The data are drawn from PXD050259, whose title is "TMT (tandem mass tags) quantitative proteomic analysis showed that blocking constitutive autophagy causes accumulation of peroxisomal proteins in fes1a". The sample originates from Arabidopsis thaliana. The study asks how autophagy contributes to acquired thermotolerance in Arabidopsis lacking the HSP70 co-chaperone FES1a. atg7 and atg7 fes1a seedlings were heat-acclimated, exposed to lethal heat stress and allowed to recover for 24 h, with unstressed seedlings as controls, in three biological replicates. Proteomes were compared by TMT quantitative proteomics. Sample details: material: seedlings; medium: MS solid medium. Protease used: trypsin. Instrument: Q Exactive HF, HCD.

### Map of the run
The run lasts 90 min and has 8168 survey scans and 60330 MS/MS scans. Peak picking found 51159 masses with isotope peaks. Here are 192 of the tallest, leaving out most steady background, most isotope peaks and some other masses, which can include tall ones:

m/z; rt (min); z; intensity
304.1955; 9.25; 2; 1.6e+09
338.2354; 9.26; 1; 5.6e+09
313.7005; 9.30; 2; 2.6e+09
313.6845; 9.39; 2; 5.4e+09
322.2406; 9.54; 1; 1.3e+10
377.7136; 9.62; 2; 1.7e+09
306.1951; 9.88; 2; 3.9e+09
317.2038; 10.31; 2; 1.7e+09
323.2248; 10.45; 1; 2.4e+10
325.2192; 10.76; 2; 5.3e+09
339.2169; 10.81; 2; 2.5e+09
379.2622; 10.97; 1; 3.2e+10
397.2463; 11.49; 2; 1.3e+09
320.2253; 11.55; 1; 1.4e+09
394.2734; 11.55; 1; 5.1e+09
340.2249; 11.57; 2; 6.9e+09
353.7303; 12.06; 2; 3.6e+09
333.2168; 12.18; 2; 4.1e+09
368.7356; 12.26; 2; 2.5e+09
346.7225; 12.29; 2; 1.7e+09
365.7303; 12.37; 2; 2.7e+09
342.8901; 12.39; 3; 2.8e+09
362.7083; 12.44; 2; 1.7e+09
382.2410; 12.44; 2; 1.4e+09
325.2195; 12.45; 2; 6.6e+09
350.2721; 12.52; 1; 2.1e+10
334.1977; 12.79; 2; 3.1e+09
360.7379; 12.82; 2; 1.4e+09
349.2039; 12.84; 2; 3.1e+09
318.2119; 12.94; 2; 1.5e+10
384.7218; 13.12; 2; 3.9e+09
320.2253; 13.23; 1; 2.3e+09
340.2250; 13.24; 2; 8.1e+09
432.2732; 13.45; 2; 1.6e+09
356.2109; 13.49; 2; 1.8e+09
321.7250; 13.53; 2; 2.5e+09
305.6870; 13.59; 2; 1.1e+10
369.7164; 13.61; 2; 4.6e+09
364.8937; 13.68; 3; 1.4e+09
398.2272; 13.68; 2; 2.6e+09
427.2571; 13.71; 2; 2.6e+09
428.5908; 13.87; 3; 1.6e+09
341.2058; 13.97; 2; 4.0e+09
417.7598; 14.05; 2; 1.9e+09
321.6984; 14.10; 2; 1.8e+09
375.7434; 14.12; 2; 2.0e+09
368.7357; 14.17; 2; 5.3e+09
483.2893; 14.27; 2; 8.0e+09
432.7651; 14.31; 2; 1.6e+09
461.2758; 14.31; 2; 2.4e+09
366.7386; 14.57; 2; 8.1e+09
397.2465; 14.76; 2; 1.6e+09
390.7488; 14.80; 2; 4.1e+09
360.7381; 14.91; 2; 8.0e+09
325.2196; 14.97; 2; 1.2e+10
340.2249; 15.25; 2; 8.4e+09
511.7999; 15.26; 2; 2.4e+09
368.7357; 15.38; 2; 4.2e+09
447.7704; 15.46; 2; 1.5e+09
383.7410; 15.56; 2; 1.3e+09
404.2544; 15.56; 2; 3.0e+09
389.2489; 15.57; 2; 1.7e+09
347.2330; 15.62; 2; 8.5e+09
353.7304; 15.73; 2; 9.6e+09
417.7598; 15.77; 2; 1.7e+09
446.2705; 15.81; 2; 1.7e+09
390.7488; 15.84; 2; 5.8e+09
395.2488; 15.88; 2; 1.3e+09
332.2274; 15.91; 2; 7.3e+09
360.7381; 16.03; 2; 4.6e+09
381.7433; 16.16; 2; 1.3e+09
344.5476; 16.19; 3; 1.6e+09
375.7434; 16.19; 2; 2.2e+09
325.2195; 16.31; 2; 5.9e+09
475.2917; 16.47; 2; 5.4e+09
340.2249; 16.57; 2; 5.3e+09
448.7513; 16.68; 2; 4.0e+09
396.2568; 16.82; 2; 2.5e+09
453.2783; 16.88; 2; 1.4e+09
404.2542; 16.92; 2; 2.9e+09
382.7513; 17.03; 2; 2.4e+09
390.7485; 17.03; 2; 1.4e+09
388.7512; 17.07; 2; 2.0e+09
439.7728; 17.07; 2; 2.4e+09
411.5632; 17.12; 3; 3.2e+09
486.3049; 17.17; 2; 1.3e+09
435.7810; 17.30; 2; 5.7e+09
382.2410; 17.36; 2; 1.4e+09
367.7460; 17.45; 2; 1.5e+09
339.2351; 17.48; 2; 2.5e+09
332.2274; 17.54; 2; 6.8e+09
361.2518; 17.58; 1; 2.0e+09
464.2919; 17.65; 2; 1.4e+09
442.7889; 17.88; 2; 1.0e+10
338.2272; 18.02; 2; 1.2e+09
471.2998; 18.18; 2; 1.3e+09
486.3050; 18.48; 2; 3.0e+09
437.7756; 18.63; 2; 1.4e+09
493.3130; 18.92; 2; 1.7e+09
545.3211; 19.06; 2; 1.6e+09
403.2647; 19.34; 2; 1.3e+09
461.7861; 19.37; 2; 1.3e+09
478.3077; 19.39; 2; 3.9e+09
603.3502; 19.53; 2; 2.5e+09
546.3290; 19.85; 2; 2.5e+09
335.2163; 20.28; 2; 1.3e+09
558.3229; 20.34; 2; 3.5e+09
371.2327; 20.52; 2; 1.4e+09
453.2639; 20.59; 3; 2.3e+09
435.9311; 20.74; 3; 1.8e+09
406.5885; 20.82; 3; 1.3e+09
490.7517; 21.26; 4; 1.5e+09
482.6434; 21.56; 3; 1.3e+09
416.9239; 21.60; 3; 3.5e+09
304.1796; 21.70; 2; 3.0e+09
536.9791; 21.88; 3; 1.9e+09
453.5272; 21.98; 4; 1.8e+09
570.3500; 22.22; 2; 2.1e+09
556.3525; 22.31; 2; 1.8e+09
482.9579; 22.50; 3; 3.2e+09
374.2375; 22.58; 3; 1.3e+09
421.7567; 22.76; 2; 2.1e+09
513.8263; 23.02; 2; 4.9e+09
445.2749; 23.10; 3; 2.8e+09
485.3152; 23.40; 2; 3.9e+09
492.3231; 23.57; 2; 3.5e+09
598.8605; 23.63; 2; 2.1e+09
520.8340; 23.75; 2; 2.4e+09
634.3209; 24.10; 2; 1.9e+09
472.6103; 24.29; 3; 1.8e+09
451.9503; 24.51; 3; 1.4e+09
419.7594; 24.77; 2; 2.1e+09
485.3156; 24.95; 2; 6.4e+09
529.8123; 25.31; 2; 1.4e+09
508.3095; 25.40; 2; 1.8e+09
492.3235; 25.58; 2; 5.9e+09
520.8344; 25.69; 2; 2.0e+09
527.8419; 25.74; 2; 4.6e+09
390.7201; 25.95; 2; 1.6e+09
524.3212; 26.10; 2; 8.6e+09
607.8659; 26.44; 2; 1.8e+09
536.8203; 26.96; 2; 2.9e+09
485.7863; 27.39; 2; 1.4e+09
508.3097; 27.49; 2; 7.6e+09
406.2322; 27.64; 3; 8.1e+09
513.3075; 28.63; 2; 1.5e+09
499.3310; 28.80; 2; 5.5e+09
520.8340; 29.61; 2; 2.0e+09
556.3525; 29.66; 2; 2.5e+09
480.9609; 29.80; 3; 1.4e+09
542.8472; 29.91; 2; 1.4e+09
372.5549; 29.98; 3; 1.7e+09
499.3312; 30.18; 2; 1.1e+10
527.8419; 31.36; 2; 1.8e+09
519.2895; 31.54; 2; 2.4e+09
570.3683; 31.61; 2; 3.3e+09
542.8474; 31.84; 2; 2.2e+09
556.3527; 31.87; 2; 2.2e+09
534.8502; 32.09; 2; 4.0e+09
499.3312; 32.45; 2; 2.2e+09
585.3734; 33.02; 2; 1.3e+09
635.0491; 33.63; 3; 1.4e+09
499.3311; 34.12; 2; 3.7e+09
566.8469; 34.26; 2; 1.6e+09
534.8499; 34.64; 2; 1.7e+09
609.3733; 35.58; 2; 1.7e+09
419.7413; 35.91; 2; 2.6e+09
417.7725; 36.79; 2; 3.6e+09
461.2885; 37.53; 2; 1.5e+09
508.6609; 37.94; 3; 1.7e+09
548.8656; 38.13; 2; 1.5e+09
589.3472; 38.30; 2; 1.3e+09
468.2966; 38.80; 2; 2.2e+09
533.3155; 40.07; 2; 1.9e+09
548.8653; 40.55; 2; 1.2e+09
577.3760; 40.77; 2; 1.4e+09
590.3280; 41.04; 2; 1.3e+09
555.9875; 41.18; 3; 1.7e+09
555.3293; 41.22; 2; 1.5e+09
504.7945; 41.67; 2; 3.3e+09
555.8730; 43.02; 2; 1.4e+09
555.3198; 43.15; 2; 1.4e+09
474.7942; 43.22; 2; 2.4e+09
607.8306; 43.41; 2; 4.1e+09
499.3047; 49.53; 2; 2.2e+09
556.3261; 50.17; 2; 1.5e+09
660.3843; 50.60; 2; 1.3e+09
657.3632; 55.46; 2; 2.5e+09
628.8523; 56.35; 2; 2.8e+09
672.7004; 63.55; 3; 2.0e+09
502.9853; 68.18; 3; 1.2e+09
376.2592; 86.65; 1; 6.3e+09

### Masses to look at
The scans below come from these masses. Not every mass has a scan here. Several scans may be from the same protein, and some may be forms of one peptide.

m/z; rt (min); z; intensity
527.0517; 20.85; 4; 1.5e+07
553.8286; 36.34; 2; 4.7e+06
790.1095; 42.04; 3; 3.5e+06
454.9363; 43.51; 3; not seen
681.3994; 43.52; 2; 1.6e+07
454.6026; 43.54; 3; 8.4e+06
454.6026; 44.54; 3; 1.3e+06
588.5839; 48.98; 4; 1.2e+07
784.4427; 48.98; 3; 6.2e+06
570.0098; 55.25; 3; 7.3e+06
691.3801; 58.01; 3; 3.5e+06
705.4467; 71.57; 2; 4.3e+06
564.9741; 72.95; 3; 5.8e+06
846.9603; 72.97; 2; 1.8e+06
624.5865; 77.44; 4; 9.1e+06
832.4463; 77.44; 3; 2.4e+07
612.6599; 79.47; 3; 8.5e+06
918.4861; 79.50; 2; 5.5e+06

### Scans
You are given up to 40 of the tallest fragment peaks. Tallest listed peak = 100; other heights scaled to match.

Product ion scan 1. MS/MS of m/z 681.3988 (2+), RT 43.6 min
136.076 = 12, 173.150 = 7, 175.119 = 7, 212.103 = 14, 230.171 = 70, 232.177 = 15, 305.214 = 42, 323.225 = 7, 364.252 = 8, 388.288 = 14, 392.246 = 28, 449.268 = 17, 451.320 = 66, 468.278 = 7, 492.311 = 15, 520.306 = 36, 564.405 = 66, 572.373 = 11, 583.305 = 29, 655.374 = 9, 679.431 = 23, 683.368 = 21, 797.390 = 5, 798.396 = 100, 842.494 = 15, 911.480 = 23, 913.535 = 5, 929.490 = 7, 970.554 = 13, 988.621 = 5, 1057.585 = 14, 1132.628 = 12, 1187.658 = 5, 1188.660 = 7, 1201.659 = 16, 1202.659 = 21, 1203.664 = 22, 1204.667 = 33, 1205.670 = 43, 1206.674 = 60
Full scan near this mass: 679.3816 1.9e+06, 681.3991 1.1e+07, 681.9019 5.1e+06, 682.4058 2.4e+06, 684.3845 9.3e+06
Interpretation: (tmtpro)-SGAYDLK(tmtpro) (very high, 99%)
From: Aminopeptidase M1 (APM1, Q8VZH2)
Fragment annotation:
136.076 = 12 "immonium Y", 173.150 = 7 "?", 175.119 = 7 "?", 212.103 = 14 "?", 230.171 = 70 "?", 232.177 = 15 "?", 305.214 = 42 "intact tag", 323.225 = 7 "?", 364.252 = 8 "a1", 388.288 = 14 "?", 392.246 = 28 "b1", 449.268 = 17 "b2", 451.320 = 66 "y1", 468.278 = 7 "?", 492.311 = 15 "a3", 520.306 = 36 "b3", 564.405 = 66 "y2", 572.373 = 11 "?", 583.305 = 29 "?", 655.374 = 9 "a4", 679.431 = 23 "y3", 683.368 = 21 "b4", 797.390 = 5 "?", 798.396 = 100 "b5", 842.494 = 15 "y4", 911.480 = 23 "b6", 913.535 = 5 "y5", 929.490 = 7 "?", 970.554 = 13 "y6", 988.621 = 5 "?", 1057.585 = 14 "?", 1132.628 = 12 "?", 1187.658 = 5 "?", 1188.660 = 7 "?", 1201.659 = 16 "?", 1202.659 = 21 "?", 1203.664 = 22 "?", 1204.667 = 33 "?", 1205.670 = 43 "?", 1206.674 = 60 "?"

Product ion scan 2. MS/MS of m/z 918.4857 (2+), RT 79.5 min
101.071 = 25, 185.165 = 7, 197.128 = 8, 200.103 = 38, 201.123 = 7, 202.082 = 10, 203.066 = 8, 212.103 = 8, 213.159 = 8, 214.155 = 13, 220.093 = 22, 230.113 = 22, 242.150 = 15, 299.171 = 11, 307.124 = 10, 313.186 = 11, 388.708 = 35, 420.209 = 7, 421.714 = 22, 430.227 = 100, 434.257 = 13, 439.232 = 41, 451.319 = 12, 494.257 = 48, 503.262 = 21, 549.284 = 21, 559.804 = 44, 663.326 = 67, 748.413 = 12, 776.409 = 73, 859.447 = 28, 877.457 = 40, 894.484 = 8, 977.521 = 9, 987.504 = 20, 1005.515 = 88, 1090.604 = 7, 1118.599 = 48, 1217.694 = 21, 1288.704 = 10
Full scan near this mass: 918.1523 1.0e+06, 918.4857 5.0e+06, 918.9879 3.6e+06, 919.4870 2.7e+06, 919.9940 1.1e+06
Interpretation: (tmtpro)-EDNLTQLVAQLSSN (very high, 99%)
From: Aminopeptidase M1 (APM1, Q8VZH2)
Fragment annotation:
101.071 = 25 "immonium Q", 185.165 = 7 "internal-LV-CO", 197.128 = 8 "?", 200.103 = 38 "internal-AQ", 201.123 = 7 "internal-LS", 202.082 = 10 "y2-H2O", 203.066 = 8 "y2-NH3", 212.103 = 8 "internal-TQ-H2O", 213.159 = 8 "internal-LV", 214.155 = 13 "internal-QL-CO", 220.093 = 22 "y2", 230.113 = 22 "internal-TQ", 242.150 = 15 "internal-QL", 299.171 = 11 "internal-VAQ", 307.124 = 10 "y3", 313.186 = 11 "internal-AQL", 388.708 = 35 "?", 420.209 = 7 "y4", 421.714 = 22 "?", 430.227 = 100 "?", 434.257 = 13 "b1", 439.232 = 41 "?", 451.319 = 12 "?", 494.257 = 48 "?", 503.262 = 21 "?", 549.284 = 21 "b2", 559.804 = 44 "?", 663.326 = 67 "b3", 748.413 = 12 "a4", 776.409 = 73 "b4", 859.447 = 28 "b5-H2O", 877.457 = 40 "b5", 894.484 = 8 "?", 977.521 = 9 "a6", 987.504 = 20 "b6-H2O", 1005.515 = 88 "b6", 1090.604 = 7 "a7", 1118.599 = 48 "b7", 1217.694 = 21 "?", 1288.704 = 10 "b9"

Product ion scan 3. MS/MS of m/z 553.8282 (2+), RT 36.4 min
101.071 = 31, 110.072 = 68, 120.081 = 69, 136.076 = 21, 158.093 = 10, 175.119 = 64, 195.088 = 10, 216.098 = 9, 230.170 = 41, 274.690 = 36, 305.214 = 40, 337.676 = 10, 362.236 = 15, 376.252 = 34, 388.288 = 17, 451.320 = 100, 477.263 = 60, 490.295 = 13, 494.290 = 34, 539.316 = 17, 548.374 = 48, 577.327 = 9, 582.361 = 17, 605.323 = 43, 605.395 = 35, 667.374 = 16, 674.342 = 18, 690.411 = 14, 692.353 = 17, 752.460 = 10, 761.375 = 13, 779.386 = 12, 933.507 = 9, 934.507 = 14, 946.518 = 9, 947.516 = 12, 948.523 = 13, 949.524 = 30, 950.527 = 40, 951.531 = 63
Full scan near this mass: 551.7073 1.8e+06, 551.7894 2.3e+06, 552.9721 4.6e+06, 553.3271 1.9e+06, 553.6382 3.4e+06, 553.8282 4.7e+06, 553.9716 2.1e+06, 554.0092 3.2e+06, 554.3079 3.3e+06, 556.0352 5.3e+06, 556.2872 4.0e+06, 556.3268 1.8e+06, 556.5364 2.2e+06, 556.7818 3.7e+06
Interpretation: (tmtpro)-ANLSIER (moderate, 80%) / (tmtpro)-ANISLER (very low, 5%)
From: ABC transporter F family member 5 (ABCF5, Q9LV93)
Fragment annotation under the best match:
101.071 = 31 "?", 110.072 = 68 "?", 120.081 = 69 "?", 136.076 = 21 "?", 158.093 = 10 "y1-NH3", 175.119 = 64 "y1", 195.088 = 10 "?", 216.098 = 9 "?", 230.170 = 41 "?", 274.690 = 36 "?", 305.214 = 40 "intact tag", 337.676 = 10 "?", 362.236 = 15 "?", 376.252 = 34 "b1", 388.288 = 17 "?", 451.320 = 100 "?", 477.263 = 60 "?", 490.295 = 13 "b2", 494.290 = 34 "?", 539.316 = 17 "?", 548.374 = 48 "?", 577.327 = 9 "?", 582.361 = 17 "?", 605.323 = 43 "?", 605.395 = 35 "?", 667.374 = 16 "?", 674.342 = 18 "?", 690.411 = 14 "b4", 692.353 = 17 "?", 752.460 = 10 "?", 761.375 = 13 "?", 779.386 = 12 "?", 933.507 = 9 "?", 934.507 = 14 "?", 946.518 = 9 "?", 947.516 = 12 "?", 948.523 = 13 "?", 949.524 = 30 "?", 950.527 = 40 "?", 951.531 = 63 "?"
Probably mixed in: (tmtpro)-GDQSSQFGPK(tmtpro), charge 3, m/z 553.64; its peaks: 451.320 y1, 477.263 b2, 548.374 y2, 605.323 b3, 605.395 y3, 692.353 b4, 752.460 y4, 779.386 b5

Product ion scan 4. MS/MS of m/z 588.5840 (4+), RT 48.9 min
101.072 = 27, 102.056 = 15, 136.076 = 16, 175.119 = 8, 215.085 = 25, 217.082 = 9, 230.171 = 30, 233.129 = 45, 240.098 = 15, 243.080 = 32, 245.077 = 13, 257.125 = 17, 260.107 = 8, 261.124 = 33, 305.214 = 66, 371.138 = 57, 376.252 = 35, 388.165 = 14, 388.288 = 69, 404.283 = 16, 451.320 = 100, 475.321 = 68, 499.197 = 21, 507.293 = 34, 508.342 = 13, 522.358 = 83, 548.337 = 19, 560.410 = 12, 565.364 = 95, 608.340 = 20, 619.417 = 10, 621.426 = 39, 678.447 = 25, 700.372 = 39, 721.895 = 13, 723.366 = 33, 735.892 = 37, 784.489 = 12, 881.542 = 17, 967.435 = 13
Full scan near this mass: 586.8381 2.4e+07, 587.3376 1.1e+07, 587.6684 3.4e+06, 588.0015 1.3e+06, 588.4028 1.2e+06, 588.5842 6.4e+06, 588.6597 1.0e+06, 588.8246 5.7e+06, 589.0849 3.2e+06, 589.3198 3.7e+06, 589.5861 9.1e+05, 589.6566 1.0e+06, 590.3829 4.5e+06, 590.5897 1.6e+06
Interpretation: (tmtpro)-AMTDEDK(tmtpro)APYVAK(tmtpro) (very high, 99%)
From: High mobility group B protein 4 (HMGB4, Q42344)
Fragment annotation:
101.072 = 27 "?", 102.056 = 15 "immonium E", 136.076 = 16 "immonium Y", 175.119 = 8 "?", 215.085 = 25 "?", 217.082 = 9 "?", 230.171 = 30 "?", 233.129 = 45 "?", 240.098 = 15 "?", 243.080 = 32 "?", 245.077 = 13 "?", 257.125 = 17 "?", 260.107 = 8 "?", 261.124 = 33 "?", 305.214 = 66 "intact tag", 371.138 = 57 "?", 376.252 = 35 "b1", 388.165 = 14 "?", 388.288 = 69 "?", 404.283 = 16 "?", 451.320 = 100 "y1", 475.321 = 68 "?", 499.197 = 21 "?", 507.293 = 34 "b2", 508.342 = 13 "?", 522.358 = 83 "y2", 548.337 = 19 "?", 560.410 = 12 "?", 565.364 = 95 "?", 608.340 = 20 "b3", 619.417 = 10 "?", 621.426 = 39 "y3", 678.447 = 25 "?", 700.372 = 39 "b7²⁺", 721.895 = 13 "?", 723.366 = 33 "b4", 735.892 = 37 "b8²⁺", 784.489 = 12 "y4", 881.542 = 17 "y5", 967.435 = 13 "b6"

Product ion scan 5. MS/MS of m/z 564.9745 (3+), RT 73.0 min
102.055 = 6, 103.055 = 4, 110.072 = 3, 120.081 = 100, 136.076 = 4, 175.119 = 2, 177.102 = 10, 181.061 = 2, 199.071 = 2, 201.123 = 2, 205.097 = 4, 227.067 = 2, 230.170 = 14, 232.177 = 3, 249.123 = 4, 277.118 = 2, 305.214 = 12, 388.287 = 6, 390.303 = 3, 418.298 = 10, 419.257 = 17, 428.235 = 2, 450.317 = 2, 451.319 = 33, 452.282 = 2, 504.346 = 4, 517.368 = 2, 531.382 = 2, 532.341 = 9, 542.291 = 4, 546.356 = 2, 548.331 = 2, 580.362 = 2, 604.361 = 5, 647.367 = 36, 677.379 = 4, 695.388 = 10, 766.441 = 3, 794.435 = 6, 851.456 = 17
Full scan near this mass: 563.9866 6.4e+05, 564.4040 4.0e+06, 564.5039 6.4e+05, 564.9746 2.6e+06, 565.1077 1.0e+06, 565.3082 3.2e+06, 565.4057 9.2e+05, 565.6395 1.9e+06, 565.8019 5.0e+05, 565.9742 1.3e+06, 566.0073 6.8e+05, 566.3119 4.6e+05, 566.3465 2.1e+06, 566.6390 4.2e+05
Interpretation: (tmtpro)-NIDFGFEDK(tmtpro) (very high, 99%)
From: ABC transporter F family member 5 (ABCF5, Q9LV93)
Fragment annotation:
102.055 = 6 "immonium E", 103.055 = 4 "?", 110.072 = 3 "?", 120.081 = 100 "immonium F", 136.076 = 4 "?", 175.119 = 2 "?", 177.102 = 10 "internal-FG-CO", 181.061 = 2 "?", 199.071 = 2 "?", 201.123 = 2 "?", 205.097 = 4 "internal-FG", 227.067 = 2 "?", 230.170 = 14 "?", 232.177 = 3 "?", 249.123 = 4 "internal-FE-CO", 277.118 = 2 "internal-FE", 305.214 = 12 "intact tag", 388.287 = 6 "?", 390.303 = 3 "?", 418.298 = 10 "?", 419.257 = 17 "b1", 428.235 = 2 "?", 450.317 = 2 "?", 451.319 = 33 "y1", 452.282 = 2 "?", 504.346 = 4 "a2", 517.368 = 2 "?", 531.382 = 2 "?", 532.341 = 9 "b2", 542.291 = 4 "?", 546.356 = 2 "?", 548.331 = 2 "y2-H2O", 580.362 = 2 "?", 604.361 = 5 "?", 647.367 = 36 "b3", 677.379 = 4 "y3-H2O", 695.388 = 10 "y3", 766.441 = 3 "a4", 794.435 = 6 "b4", 851.456 = 17 "b5"

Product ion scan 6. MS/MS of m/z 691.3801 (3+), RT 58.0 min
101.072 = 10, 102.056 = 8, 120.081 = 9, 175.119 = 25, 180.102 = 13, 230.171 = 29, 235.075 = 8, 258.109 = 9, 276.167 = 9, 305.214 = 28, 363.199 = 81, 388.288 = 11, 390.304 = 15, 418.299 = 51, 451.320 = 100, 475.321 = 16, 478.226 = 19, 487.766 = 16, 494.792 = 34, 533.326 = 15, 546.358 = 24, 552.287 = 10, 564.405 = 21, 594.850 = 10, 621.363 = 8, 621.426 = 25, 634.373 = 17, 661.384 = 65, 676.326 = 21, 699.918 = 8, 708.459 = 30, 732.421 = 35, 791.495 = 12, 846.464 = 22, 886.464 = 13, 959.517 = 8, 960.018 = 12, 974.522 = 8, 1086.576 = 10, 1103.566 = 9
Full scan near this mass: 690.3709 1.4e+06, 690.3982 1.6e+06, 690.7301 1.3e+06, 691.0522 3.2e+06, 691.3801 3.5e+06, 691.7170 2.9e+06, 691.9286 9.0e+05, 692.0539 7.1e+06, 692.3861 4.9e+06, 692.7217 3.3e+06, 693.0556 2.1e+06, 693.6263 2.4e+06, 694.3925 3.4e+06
Interpretation: (tmtpro)-IGADANQELM(ox)SGIK(tmtpro) with an M+1 precursor (very high, 99%)
From: Aminopeptidase M1 (APM1, Q8VZH2)
Fragment annotation:
101.072 = 10 "immonium Q", 102.056 = 8 "immonium E", 120.081 = 9 "?", 175.119 = 25 "?", 180.102 = 13 "?", 230.171 = 29 "?", 235.075 = 8 "internal-M(ox)S", 258.109 = 9 "internal-QE", 276.167 = 9 "?", 305.214 = 28 "intact tag", 363.199 = 81 "?", 388.288 = 11 "?", 390.304 = 15 "a1", 418.299 = 51 "b1", 451.320 = 100 "y1", 475.321 = 16 "b2", 478.226 = 19 "?", 487.766 = 16 "?", 494.792 = 34 "?", 533.326 = 15 "?", 546.358 = 24 "b3", 552.287 = 10 "?", 564.405 = 21 "y2", 594.850 = 10 "?", 621.363 = 8 "?", 621.426 = 25 "y3", 634.373 = 17 "?", 661.384 = 65 "b4", 676.326 = 21 "?", 699.918 = 8 "?", 708.459 = 30 "y4", 732.421 = 35 "b5", 791.495 = 12 "y5-CH4SO", 846.464 = 22 "b6", 886.464 = 13 "?", 959.517 = 8 "?", 960.018 = 12 "?", 974.522 = 8 "b7", 1086.576 = 10 "?", 1103.566 = 9 "b8"

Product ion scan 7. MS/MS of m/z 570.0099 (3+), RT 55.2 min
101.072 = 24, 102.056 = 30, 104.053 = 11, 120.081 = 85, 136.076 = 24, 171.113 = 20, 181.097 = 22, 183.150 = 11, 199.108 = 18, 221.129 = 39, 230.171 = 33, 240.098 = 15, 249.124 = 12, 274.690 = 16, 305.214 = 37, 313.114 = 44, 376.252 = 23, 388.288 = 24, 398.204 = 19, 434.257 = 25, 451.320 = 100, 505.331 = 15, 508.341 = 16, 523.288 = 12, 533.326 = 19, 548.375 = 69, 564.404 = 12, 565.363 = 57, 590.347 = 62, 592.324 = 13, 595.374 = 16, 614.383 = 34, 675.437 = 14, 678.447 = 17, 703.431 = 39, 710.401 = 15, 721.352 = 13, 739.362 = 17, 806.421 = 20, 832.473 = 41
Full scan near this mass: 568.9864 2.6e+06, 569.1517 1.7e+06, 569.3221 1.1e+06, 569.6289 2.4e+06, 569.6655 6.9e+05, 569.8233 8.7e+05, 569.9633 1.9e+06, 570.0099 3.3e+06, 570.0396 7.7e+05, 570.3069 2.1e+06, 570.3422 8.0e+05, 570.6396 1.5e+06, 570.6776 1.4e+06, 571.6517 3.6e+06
Interpretation: (tmtpro)-EVGLEPTINK(tmtpro) (very high, 99%)
From: TBCC domain-containing protein 1 (AXX17_At3g52470, A0A178VHF8)
Fragment annotation:
101.072 = 24 "?", 102.056 = 30 "immonium E", 104.053 = 11 "?", 120.081 = 85 "?", 136.076 = 24 "?", 171.113 = 20 "?", 181.097 = 22 "?", 183.150 = 11 "?", 199.108 = 18 "?", 221.129 = 39 "?", 230.171 = 33 "?", 240.098 = 15 "?", 249.124 = 12 "?", 274.690 = 16 "?", 305.214 = 37 "intact tag", 313.114 = 44 "?", 376.252 = 23 "?", 388.288 = 24 "?", 398.204 = 19 "?", 434.257 = 25 "b1", 451.320 = 100 "y1", 505.331 = 15 "a2", 508.341 = 16 "?", 523.288 = 12 "?", 533.326 = 19 "b2", 548.375 = 69 "?", 564.404 = 12 "?", 565.363 = 57 "y2", 590.347 = 62 "b3", 592.324 = 13 "?", 595.374 = 16 "?", 614.383 = 34 "?", 675.437 = 14 "a4", 678.447 = 17 "y3", 703.431 = 39 "b4", 710.401 = 15 "?", 721.352 = 13 "?", 739.362 = 17 "?", 806.421 = 20 "?", 832.473 = 41 "b5"

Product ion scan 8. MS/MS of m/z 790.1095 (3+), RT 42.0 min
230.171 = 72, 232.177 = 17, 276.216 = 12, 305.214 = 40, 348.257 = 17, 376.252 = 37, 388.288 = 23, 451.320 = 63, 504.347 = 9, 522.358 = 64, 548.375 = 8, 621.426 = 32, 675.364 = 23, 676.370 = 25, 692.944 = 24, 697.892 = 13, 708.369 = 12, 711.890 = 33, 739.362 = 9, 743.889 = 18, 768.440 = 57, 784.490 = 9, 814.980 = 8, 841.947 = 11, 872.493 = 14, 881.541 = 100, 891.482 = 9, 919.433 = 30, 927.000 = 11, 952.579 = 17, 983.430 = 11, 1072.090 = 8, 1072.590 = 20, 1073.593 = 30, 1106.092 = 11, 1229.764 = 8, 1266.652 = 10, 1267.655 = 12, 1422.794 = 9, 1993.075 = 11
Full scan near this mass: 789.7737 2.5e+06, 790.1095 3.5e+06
Interpretation: (tmtpro)-AM(ox)TDEDK(tmtpro)APYVAK(tmtpro) with an M+1 precursor (high, 95%)
From: High mobility group B protein 4 (HMGB4, Q42344)
Fragment annotation:
230.171 = 72 "?", 232.177 = 17 "?", 276.216 = 12 "?", 305.214 = 40 "intact tag", 348.257 = 17 "a1", 376.252 = 37 "b1", 388.288 = 23 "?", 451.320 = 63 "y1", 504.347 = 9 "y2-H2O", 522.358 = 64 "y2", 548.375 = 8 "?", 621.426 = 32 "y3", 675.364 = 23 "b4-CH4SO", 676.370 = 25 "b4-CH4SO M+1", 692.944 = 24 "y7²⁺", 697.892 = 13 "?", 708.369 = 12 "b7²⁺", 711.890 = 33 "?", 739.362 = 9 "b4", 743.889 = 18 "b8²⁺", 768.440 = 57 "prec-CH4SO³⁺", 784.490 = 9 "y4", 814.980 = 8 "y9²⁺", 841.947 = 11 "?", 872.493 = 14 "y10²⁺", 881.541 = 100 "y5", 891.482 = 9 "?", 919.433 = 30 "b6-CH4SO", 927.000 = 11 "?", 952.579 = 17 "y6", 983.430 = 11 "b6", 1072.090 = 8 "?", 1072.590 = 20 "?", 1073.593 = 30 "?", 1106.092 = 11 "?", 1229.764 = 8 "?", 1266.652 = 10 "?", 1267.655 = 12 "?", 1422.794 = 9 "?", 1993.075 = 11 "?"

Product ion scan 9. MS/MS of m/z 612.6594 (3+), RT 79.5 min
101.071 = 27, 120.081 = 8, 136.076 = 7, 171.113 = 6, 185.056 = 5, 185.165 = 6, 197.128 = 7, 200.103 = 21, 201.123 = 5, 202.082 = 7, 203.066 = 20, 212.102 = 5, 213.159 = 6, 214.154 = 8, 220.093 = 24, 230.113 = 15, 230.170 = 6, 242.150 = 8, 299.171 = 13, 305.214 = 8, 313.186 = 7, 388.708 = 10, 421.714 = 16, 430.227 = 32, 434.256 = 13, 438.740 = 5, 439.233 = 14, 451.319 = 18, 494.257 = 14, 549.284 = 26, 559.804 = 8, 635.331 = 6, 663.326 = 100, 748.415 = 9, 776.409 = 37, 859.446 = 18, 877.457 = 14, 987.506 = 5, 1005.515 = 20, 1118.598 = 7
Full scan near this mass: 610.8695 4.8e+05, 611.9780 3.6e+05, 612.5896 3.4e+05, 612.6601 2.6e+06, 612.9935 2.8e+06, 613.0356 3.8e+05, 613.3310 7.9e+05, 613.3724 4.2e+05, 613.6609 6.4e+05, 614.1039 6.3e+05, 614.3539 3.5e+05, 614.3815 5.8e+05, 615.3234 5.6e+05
The same neutral mass as scan 2, at another charge and at about the same time. The peaks in common include scan 2's b1, b2, b3, b4, b5, b6, b7 and y2.
Interpretation: (tmtpro)-EDNLTQLVAQLSSN (very high, 99%)
From: Aminopeptidase M1 (APM1, Q8VZH2)
Fragment annotation:
101.071 = 27 "immonium Q", 120.081 = 8 "?", 136.076 = 7 "?", 171.113 = 6 "internal-VA", 185.056 = 5 "?", 185.165 = 6 "internal-LV-CO", 197.128 = 7 "?", 200.103 = 21 "internal-AQ", 201.123 = 5 "internal-LS", 202.082 = 7 "y2-H2O", 203.066 = 20 "y2-NH3", 212.102 = 5 "internal-TQ-H2O", 213.159 = 6 "internal-LV", 214.154 = 8 "internal-QL-CO", 220.093 = 24 "y2", 230.113 = 15 "internal-TQ", 230.170 = 6 "?", 242.150 = 8 "internal-QL", 299.171 = 13 "internal-VAQ", 305.214 = 8 "intact tag", 313.186 = 7 "internal-AQL", 388.708 = 10 "?", 421.714 = 16 "?", 430.227 = 32 "?", 434.256 = 13 "b1", 438.740 = 5 "?", 439.233 = 14 "?", 451.319 = 18 "?", 494.257 = 14 "?", 549.284 = 26 "b2", 559.804 = 8 "?", 635.331 = 6 "a3", 663.326 = 100 "b3", 748.415 = 9 "a4", 776.409 = 37 "b4", 859.446 = 18 "b5-H2O", 877.457 = 14 "b5", 987.506 = 5 "b6-H2O", 1005.515 = 20 "b6", 1118.598 = 7 "b7"

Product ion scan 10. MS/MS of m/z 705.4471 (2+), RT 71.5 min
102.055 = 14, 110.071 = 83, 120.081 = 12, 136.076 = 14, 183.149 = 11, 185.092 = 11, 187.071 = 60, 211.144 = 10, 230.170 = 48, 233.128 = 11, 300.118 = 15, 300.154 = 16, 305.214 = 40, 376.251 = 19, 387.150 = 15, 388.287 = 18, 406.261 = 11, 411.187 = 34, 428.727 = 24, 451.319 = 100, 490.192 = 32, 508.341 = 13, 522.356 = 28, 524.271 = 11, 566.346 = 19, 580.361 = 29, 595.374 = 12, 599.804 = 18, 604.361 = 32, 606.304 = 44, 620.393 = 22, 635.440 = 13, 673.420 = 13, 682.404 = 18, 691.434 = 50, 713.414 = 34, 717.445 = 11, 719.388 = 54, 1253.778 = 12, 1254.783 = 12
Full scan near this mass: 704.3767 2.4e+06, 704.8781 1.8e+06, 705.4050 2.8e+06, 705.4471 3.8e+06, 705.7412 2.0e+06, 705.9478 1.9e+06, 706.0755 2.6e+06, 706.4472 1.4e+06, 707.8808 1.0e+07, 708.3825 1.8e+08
Interpretation: (tmtpro)-AIDILEK(tmtpro) (low, 55%)
Fragment annotation:
102.055 = 14 "immonium E", 110.071 = 83 "?", 120.081 = 12 "?", 136.076 = 14 "?", 183.149 = 11 "?", 185.092 = 11 "?", 187.071 = 60 "?", 211.144 = 10 "?", 230.170 = 48 "?", 233.128 = 11 "?", 300.118 = 15 "?", 300.154 = 16 "?", 305.214 = 40 "intact tag", 376.251 = 19 "b1", 387.150 = 15 "?", 388.287 = 18 "?", 406.261 = 11 "?", 411.187 = 34 "?", 428.727 = 24 "?", 451.319 = 100 "y1", 490.192 = 32 "?", 508.341 = 13 "?", 522.356 = 28 "?", 524.271 = 11 "?", 566.346 = 19 "?", 580.361 = 29 "y2", 595.374 = 12 "?", 599.804 = 18 "?", 604.361 = 32 "b3", 606.304 = 44 "?", 620.393 = 22 "?", 635.440 = 13 "?", 673.420 = 13 "?", 682.404 = 18 "?", 691.434 = 50 "?", 713.414 = 34 "?", 717.445 = 11 "b4", 719.388 = 54 "?", 1253.778 = 12 "?", 1254.783 = 12 "?"

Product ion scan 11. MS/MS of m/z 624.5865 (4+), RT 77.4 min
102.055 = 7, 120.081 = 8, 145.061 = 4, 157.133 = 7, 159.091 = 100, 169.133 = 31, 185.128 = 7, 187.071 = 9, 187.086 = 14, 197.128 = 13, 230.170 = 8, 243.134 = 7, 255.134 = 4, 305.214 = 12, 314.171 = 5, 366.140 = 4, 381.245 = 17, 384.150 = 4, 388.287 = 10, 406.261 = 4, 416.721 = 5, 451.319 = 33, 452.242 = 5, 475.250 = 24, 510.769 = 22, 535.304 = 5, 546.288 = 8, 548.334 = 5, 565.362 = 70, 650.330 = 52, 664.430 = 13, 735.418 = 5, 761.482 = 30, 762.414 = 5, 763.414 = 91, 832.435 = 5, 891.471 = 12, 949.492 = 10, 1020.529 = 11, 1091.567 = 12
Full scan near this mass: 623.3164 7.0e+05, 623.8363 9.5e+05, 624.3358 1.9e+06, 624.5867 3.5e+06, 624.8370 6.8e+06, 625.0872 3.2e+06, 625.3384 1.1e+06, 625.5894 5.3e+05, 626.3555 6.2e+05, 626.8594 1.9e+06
Interpretation: (tmtpro)-TEDLWAALEAGSGEPVNK(tmtpro) (very high, 99%)
From: Aminopeptidase M1 (APM1, Q8VZH2)
Fragment annotation:
102.055 = 7 "immonium E", 120.081 = 8 "?", 145.061 = 4 "internal-GS", 157.133 = 7 "internal-AL-CO", 159.091 = 100 "immonium W", 169.133 = 31 "internal-PV-CO", 185.128 = 7 "internal-AL", 187.071 = 9 "internal-GE", 187.086 = 14 "?", 197.128 = 13 "internal-PV", 230.170 = 8 "?", 243.134 = 7 "internal-LE", 255.134 = 4 "?", 305.214 = 12 "intact tag", 314.171 = 5 "internal-ALE", 366.140 = 4 "?", 381.245 = 17 "y4²⁺", 384.150 = 4 "?", 388.287 = 10 "?", 406.261 = 4 "b1", 416.721 = 5 "?", 451.319 = 33 "y1", 452.242 = 5 "?", 475.250 = 24 "?", 510.769 = 22 "?", 535.304 = 5 "b2", 546.288 = 8 "?", 548.334 = 5 "y2-NH3", 565.362 = 70 "y2", 650.330 = 52 "b3", 664.430 = 13 "y3", 735.418 = 5 "a4", 761.482 = 30 "y4", 762.414 = 5 "?", 763.414 = 91 "b4", 832.435 = 5 "?", 891.471 = 12 "?", 949.492 = 10 "b5", 1020.529 = 11 "b6", 1091.567 = 12 "b7"

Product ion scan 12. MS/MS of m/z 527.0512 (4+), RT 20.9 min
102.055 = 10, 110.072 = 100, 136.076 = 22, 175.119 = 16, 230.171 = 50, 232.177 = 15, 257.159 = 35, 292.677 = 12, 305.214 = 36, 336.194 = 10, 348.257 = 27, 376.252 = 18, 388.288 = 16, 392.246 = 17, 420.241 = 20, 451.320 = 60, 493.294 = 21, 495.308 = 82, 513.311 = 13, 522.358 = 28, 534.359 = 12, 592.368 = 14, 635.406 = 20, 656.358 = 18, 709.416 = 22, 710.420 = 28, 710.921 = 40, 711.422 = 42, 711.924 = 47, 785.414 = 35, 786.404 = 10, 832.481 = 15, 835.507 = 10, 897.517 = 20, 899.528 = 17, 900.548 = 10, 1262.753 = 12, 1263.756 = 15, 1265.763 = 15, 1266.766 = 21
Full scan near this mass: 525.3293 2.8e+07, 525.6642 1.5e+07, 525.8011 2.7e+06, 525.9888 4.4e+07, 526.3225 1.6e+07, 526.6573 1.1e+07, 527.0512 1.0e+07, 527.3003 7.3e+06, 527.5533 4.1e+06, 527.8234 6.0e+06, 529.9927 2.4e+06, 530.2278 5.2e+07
Interpretation: (tmtpro)-STYEHNGEK(tmtpro)K(tmtpro) (very high, 99%)
From: Aminopeptidase M1 (APM1, Q8VZH2)
Fragment annotation:
102.055 = 10 "immonium E", 110.072 = 100 "immonium H", 136.076 = 22 "immonium Y", 175.119 = 16 "?", 230.171 = 50 "?", 232.177 = 15 "?", 257.159 = 35 "?", 292.677 = 12 "?", 305.214 = 36 "intact tag", 336.194 = 10 "?", 348.257 = 27 "?", 376.252 = 18 "?", 388.288 = 16 "?", 392.246 = 17 "b1", 420.241 = 20 "?", 451.320 = 60 "y1", 493.294 = 21 "b2", 495.308 = 82 "?", 513.311 = 13 "?", 522.358 = 28 "?", 534.359 = 12 "?", 592.368 = 14 "y5²⁺", 635.406 = 20 "?", 656.358 = 18 "b3", 709.416 = 22 "?", 710.420 = 28 "?", 710.921 = 40 "?", 711.422 = 42 "?", 711.924 = 47 "?", 785.414 = 35 "?", 786.404 = 10 "?", 832.481 = 15 "?", 835.507 = 10 "?", 897.517 = 20 "?", 899.528 = 17 "?", 900.548 = 10 "?", 1262.753 = 12 "?", 1263.756 = 15 "?", 1265.763 = 15 "?", 1266.766 = 21 "?"

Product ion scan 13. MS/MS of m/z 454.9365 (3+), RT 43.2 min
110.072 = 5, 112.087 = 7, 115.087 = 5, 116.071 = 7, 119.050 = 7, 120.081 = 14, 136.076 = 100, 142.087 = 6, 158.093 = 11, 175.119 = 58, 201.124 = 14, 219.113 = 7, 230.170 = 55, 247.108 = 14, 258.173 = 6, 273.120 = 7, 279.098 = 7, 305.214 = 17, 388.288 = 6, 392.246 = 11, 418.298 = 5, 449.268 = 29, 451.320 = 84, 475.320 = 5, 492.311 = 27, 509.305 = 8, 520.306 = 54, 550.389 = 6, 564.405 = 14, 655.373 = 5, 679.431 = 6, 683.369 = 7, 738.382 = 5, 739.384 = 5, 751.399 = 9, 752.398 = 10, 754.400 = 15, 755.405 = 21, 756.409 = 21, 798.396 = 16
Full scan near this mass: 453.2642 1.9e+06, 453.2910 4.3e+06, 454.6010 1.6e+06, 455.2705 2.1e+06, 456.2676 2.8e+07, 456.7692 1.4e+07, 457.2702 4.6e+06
Interpretation: (tmtpro)-SGAYDLK(tmtpro) with an M+1 precursor (very high, 99%)
From: Aminopeptidase M1 (APM1, Q8VZH2)
Fragment annotation:
110.072 = 5 "?", 112.087 = 7 "?", 115.087 = 5 "?", 116.071 = 7 "?", 119.050 = 7 "?", 120.081 = 14 "?", 136.076 = 100 "immonium Y", 142.087 = 6 "?", 158.093 = 11 "?", 175.119 = 58 "?", 201.124 = 14 "?", 219.113 = 7 "?", 230.170 = 55 "?", 247.108 = 14 "?", 258.173 = 6 "?", 273.120 = 7 "?", 279.098 = 7 "internal-YD", 305.214 = 17 "intact tag", 388.288 = 6 "?", 392.246 = 11 "b1", 418.298 = 5 "?", 449.268 = 29 "b2", 451.320 = 84 "y1", 475.320 = 5 "?", 492.311 = 27 "a3", 509.305 = 8 "?", 520.306 = 54 "b3", 550.389 = 6 "?", 564.405 = 14 "y2", 655.373 = 5 "a4", 679.431 = 6 "y3", 683.369 = 7 "b4", 738.382 = 5 "?", 739.384 = 5 "?", 751.399 = 9 "?", 752.398 = 10 "?", 754.400 = 15 "?", 755.405 = 21 "?", 756.409 = 21 "?", 798.396 = 16 "b5"

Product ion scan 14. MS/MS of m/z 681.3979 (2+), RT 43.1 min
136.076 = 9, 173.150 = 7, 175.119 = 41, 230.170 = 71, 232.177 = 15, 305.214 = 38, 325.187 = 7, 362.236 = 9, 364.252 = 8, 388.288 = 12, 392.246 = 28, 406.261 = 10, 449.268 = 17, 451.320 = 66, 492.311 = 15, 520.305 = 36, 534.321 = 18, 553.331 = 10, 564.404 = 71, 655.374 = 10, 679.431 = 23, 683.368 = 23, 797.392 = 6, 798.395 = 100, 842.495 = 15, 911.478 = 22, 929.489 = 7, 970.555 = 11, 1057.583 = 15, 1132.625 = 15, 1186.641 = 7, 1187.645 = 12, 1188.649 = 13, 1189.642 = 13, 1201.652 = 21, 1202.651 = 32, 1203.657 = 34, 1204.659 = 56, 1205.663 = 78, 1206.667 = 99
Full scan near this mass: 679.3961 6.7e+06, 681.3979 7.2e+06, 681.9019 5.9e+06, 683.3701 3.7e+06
Same precursor as scan 1. Recurring here: that scan's b4, b5, b6, y1, y2, y3, y4 and y6.
Interpretation: (tmtpro)-SGAYDLK(tmtpro) (very high, 99%)
From: Aminopeptidase M1 (APM1, Q8VZH2)
Fragment annotation:
136.076 = 9 "immonium Y", 173.150 = 7 "?", 175.119 = 41 "?", 230.170 = 71 "?", 232.177 = 15 "?", 305.214 = 38 "intact tag", 325.187 = 7 "?", 362.236 = 9 "?", 364.252 = 8 "a1", 388.288 = 12 "?", 392.246 = 28 "b1", 406.261 = 10 "?", 449.268 = 17 "b2", 451.320 = 66 "y1", 492.311 = 15 "a3", 520.305 = 36 "b3", 534.321 = 18 "?", 553.331 = 10 "?", 564.404 = 71 "y2", 655.374 = 10 "a4", 679.431 = 23 "y3", 683.368 = 23 "b4", 797.392 = 6 "?", 798.395 = 100 "b5", 842.495 = 15 "y4", 911.478 = 22 "b6", 929.489 = 7 "?", 970.555 = 11 "y6", 1057.583 = 15 "?", 1132.625 = 15 "?", 1186.641 = 7 "?", 1187.645 = 12 "?", 1188.649 = 13 "?", 1189.642 = 13 "?", 1201.652 = 21 "?", 1202.651 = 32 "?", 1203.657 = 34 "?", 1204.659 = 56 "?", 1205.663 = 78 "?", 1206.667 = 99 "?"

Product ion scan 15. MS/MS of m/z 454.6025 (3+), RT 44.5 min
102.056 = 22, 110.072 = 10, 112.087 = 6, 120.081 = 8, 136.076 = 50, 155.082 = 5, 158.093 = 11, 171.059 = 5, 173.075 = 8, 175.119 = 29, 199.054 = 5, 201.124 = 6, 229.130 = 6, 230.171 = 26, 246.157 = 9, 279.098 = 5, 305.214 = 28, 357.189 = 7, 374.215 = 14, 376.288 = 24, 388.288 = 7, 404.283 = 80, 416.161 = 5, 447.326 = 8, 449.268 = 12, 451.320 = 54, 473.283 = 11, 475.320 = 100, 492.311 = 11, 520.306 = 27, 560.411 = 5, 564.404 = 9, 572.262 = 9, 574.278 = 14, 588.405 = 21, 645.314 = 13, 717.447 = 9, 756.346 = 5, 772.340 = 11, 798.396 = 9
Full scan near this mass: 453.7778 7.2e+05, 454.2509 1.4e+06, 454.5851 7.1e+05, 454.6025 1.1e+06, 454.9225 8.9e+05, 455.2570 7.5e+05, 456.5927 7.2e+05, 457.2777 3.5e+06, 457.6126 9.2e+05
Same neutral mass as scan 1, at another charge. The peaks in common include scan 1's b2, b3, b5, y1 and y2.
Interpretation: (tmtpro)-SGAYDLK(tmtpro) (high, 90%)
From: Aminopeptidase M1 (APM1, Q8VZH2)
Fragment annotation:
102.056 = 22 "?", 110.072 = 10 "?", 112.087 = 6 "?", 120.081 = 8 "?", 136.076 = 50 "immonium Y", 155.082 = 5 "?", 158.093 = 11 "?", 171.059 = 5 "?", 173.075 = 8 "?", 175.119 = 29 "?", 199.054 = 5 "?", 201.124 = 6 "?", 229.130 = 6 "?", 230.171 = 26 "?", 246.157 = 9 "?", 279.098 = 5 "?", 305.214 = 28 "intact tag", 357.189 = 7 "?", 374.215 = 14 "?", 376.288 = 24 "?", 388.288 = 7 "?", 404.283 = 80 "?", 416.161 = 5 "?", 447.326 = 8 "?", 449.268 = 12 "b2", 451.320 = 54 "y1", 473.283 = 11 "?", 475.320 = 100 "?", 492.311 = 11 "a3", 520.306 = 27 "b3", 560.411 = 5 "?", 564.404 = 9 "y2", 572.262 = 9 "?", 574.278 = 14 "?", 588.405 = 21 "?", 645.314 = 13 "?", 717.447 = 9 "?", 756.346 = 5 "?", 772.340 = 11 "?", 798.396 = 9 "b5"

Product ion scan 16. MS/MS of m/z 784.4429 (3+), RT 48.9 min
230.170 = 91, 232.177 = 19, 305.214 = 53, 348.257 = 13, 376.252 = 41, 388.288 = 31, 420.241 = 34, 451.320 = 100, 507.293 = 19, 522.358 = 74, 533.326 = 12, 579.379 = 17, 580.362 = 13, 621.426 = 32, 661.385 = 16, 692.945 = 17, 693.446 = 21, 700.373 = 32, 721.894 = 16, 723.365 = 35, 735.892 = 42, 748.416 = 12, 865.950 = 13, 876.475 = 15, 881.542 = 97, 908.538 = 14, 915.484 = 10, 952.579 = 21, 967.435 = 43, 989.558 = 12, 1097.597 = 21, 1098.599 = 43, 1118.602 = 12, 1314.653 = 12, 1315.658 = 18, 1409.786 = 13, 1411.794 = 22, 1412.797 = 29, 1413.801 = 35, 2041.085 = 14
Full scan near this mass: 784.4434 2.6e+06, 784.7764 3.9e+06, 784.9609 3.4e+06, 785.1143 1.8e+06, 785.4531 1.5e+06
Same neutral mass as scan 4, in a different charge state and at about the same time. Shared peaks include that scan's b4, b6, b7²⁺, b8²⁺, y1, y2, y3 and y5.
Interpretation: (tmtpro)-AMTDEDK(tmtpro)APYVAK(tmtpro) (very high, 99%)
From: High mobility group B protein 4 (HMGB4, Q42344)
Fragment annotation:
230.170 = 91 "?", 232.177 = 19 "?", 305.214 = 53 "intact tag", 348.257 = 13 "a1", 376.252 = 41 "b1", 388.288 = 31 "?", 420.241 = 34 "?", 451.320 = 100 "y1", 507.293 = 19 "b2", 522.358 = 74 "y2", 533.326 = 12 "?", 579.379 = 17 "?", 580.362 = 13 "?", 621.426 = 32 "y3", 661.385 = 16 "?", 692.945 = 17 "y7²⁺", 693.446 = 21 "y7²⁺ M+1", 700.373 = 32 "b7²⁺", 721.894 = 16 "?", 723.365 = 35 "b4", 735.892 = 42 "b8²⁺", 748.416 = 12 "internal-EDK(tmtpro)A", 865.950 = 13 "b10²⁺", 876.475 = 15 "?", 881.542 = 97 "y5", 908.538 = 14 "?", 915.484 = 10 "b11²⁺", 952.579 = 21 "y6", 967.435 = 43 "b6", 989.558 = 12 "?", 1097.597 = 21 "?", 1098.599 = 43 "?", 1118.602 = 12 "?", 1314.653 = 12 "?", 1315.658 = 18 "?", 1409.786 = 13 "?", 1411.794 = 22 "?", 1412.797 = 29 "?", 1413.801 = 35 "?", 2041.085 = 14 "?"

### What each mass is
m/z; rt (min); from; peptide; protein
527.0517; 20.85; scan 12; (tmtpro)-STYEHNGEK(tmtpro)K(tmtpro); APM1
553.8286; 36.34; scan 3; (tmtpro)-ANLSIER (I or L uncertain); ABCF5
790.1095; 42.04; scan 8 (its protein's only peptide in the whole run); (tmtpro)-AM(ox)TDEDK(tmtpro)APYVAK(tmtpro) with an M+1 precursor; HMGB4 (rests on one peptide)
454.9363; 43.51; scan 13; (tmtpro)-SGAYDLK(tmtpro) with an M+1 precursor; APM1
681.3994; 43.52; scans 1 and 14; (tmtpro)-SGAYDLK(tmtpro); APM1
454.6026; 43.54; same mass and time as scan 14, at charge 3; (tmtpro)-SGAYDLK(tmtpro); APM1
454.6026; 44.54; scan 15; (tmtpro)-SGAYDLK(tmtpro); APM1
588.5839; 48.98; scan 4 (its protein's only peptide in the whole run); (tmtpro)-AMTDEDK(tmtpro)APYVAK(tmtpro); HMGB4 (rests on one peptide)
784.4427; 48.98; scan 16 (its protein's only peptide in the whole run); (tmtpro)-AMTDEDK(tmtpro)APYVAK(tmtpro); HMGB4 (rests on one peptide)
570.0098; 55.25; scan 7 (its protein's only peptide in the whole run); (tmtpro)-EVGLEPTINK(tmtpro); TBCC domain-containing protein 1 (A0A178VHF8) (rests on one peptide)
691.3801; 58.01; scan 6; (tmtpro)-IGADANQELM(ox)SGIK(tmtpro) with an M+1 precursor; APM1
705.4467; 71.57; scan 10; (tmtpro)-AIDILEK(tmtpro) (uncertain); -
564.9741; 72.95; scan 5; (tmtpro)-NIDFGFEDK(tmtpro); ABCF5
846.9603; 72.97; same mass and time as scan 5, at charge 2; (tmtpro)-NIDFGFEDK(tmtpro); ABCF5
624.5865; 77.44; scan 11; (tmtpro)-TEDLWAALEAGSGEPVNK(tmtpro); APM1
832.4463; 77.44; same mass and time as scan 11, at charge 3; (tmtpro)-TEDLWAALEAGSGEPVNK(tmtpro); APM1
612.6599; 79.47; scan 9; (tmtpro)-EDNLTQLVAQLSSN; APM1
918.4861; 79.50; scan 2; (tmtpro)-EDNLTQLVAQLSSN; APM1

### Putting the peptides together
- Scans 1, 2, 6, 9, 11, 12, 13, 14 and 15: 5 peptides of Aminopeptidase M1 (APM1, Q8VZH2). These scans cover residues 121-130, 429-446, 510-516, 623-636 and 866-879 of its 879 residues.
- Scans 3 and 5: 2 peptides of ABC transporter F family member 5 (ABCF5, Q9LV93). These scans cover residues 429-437 and 443-449 of its 692 residues.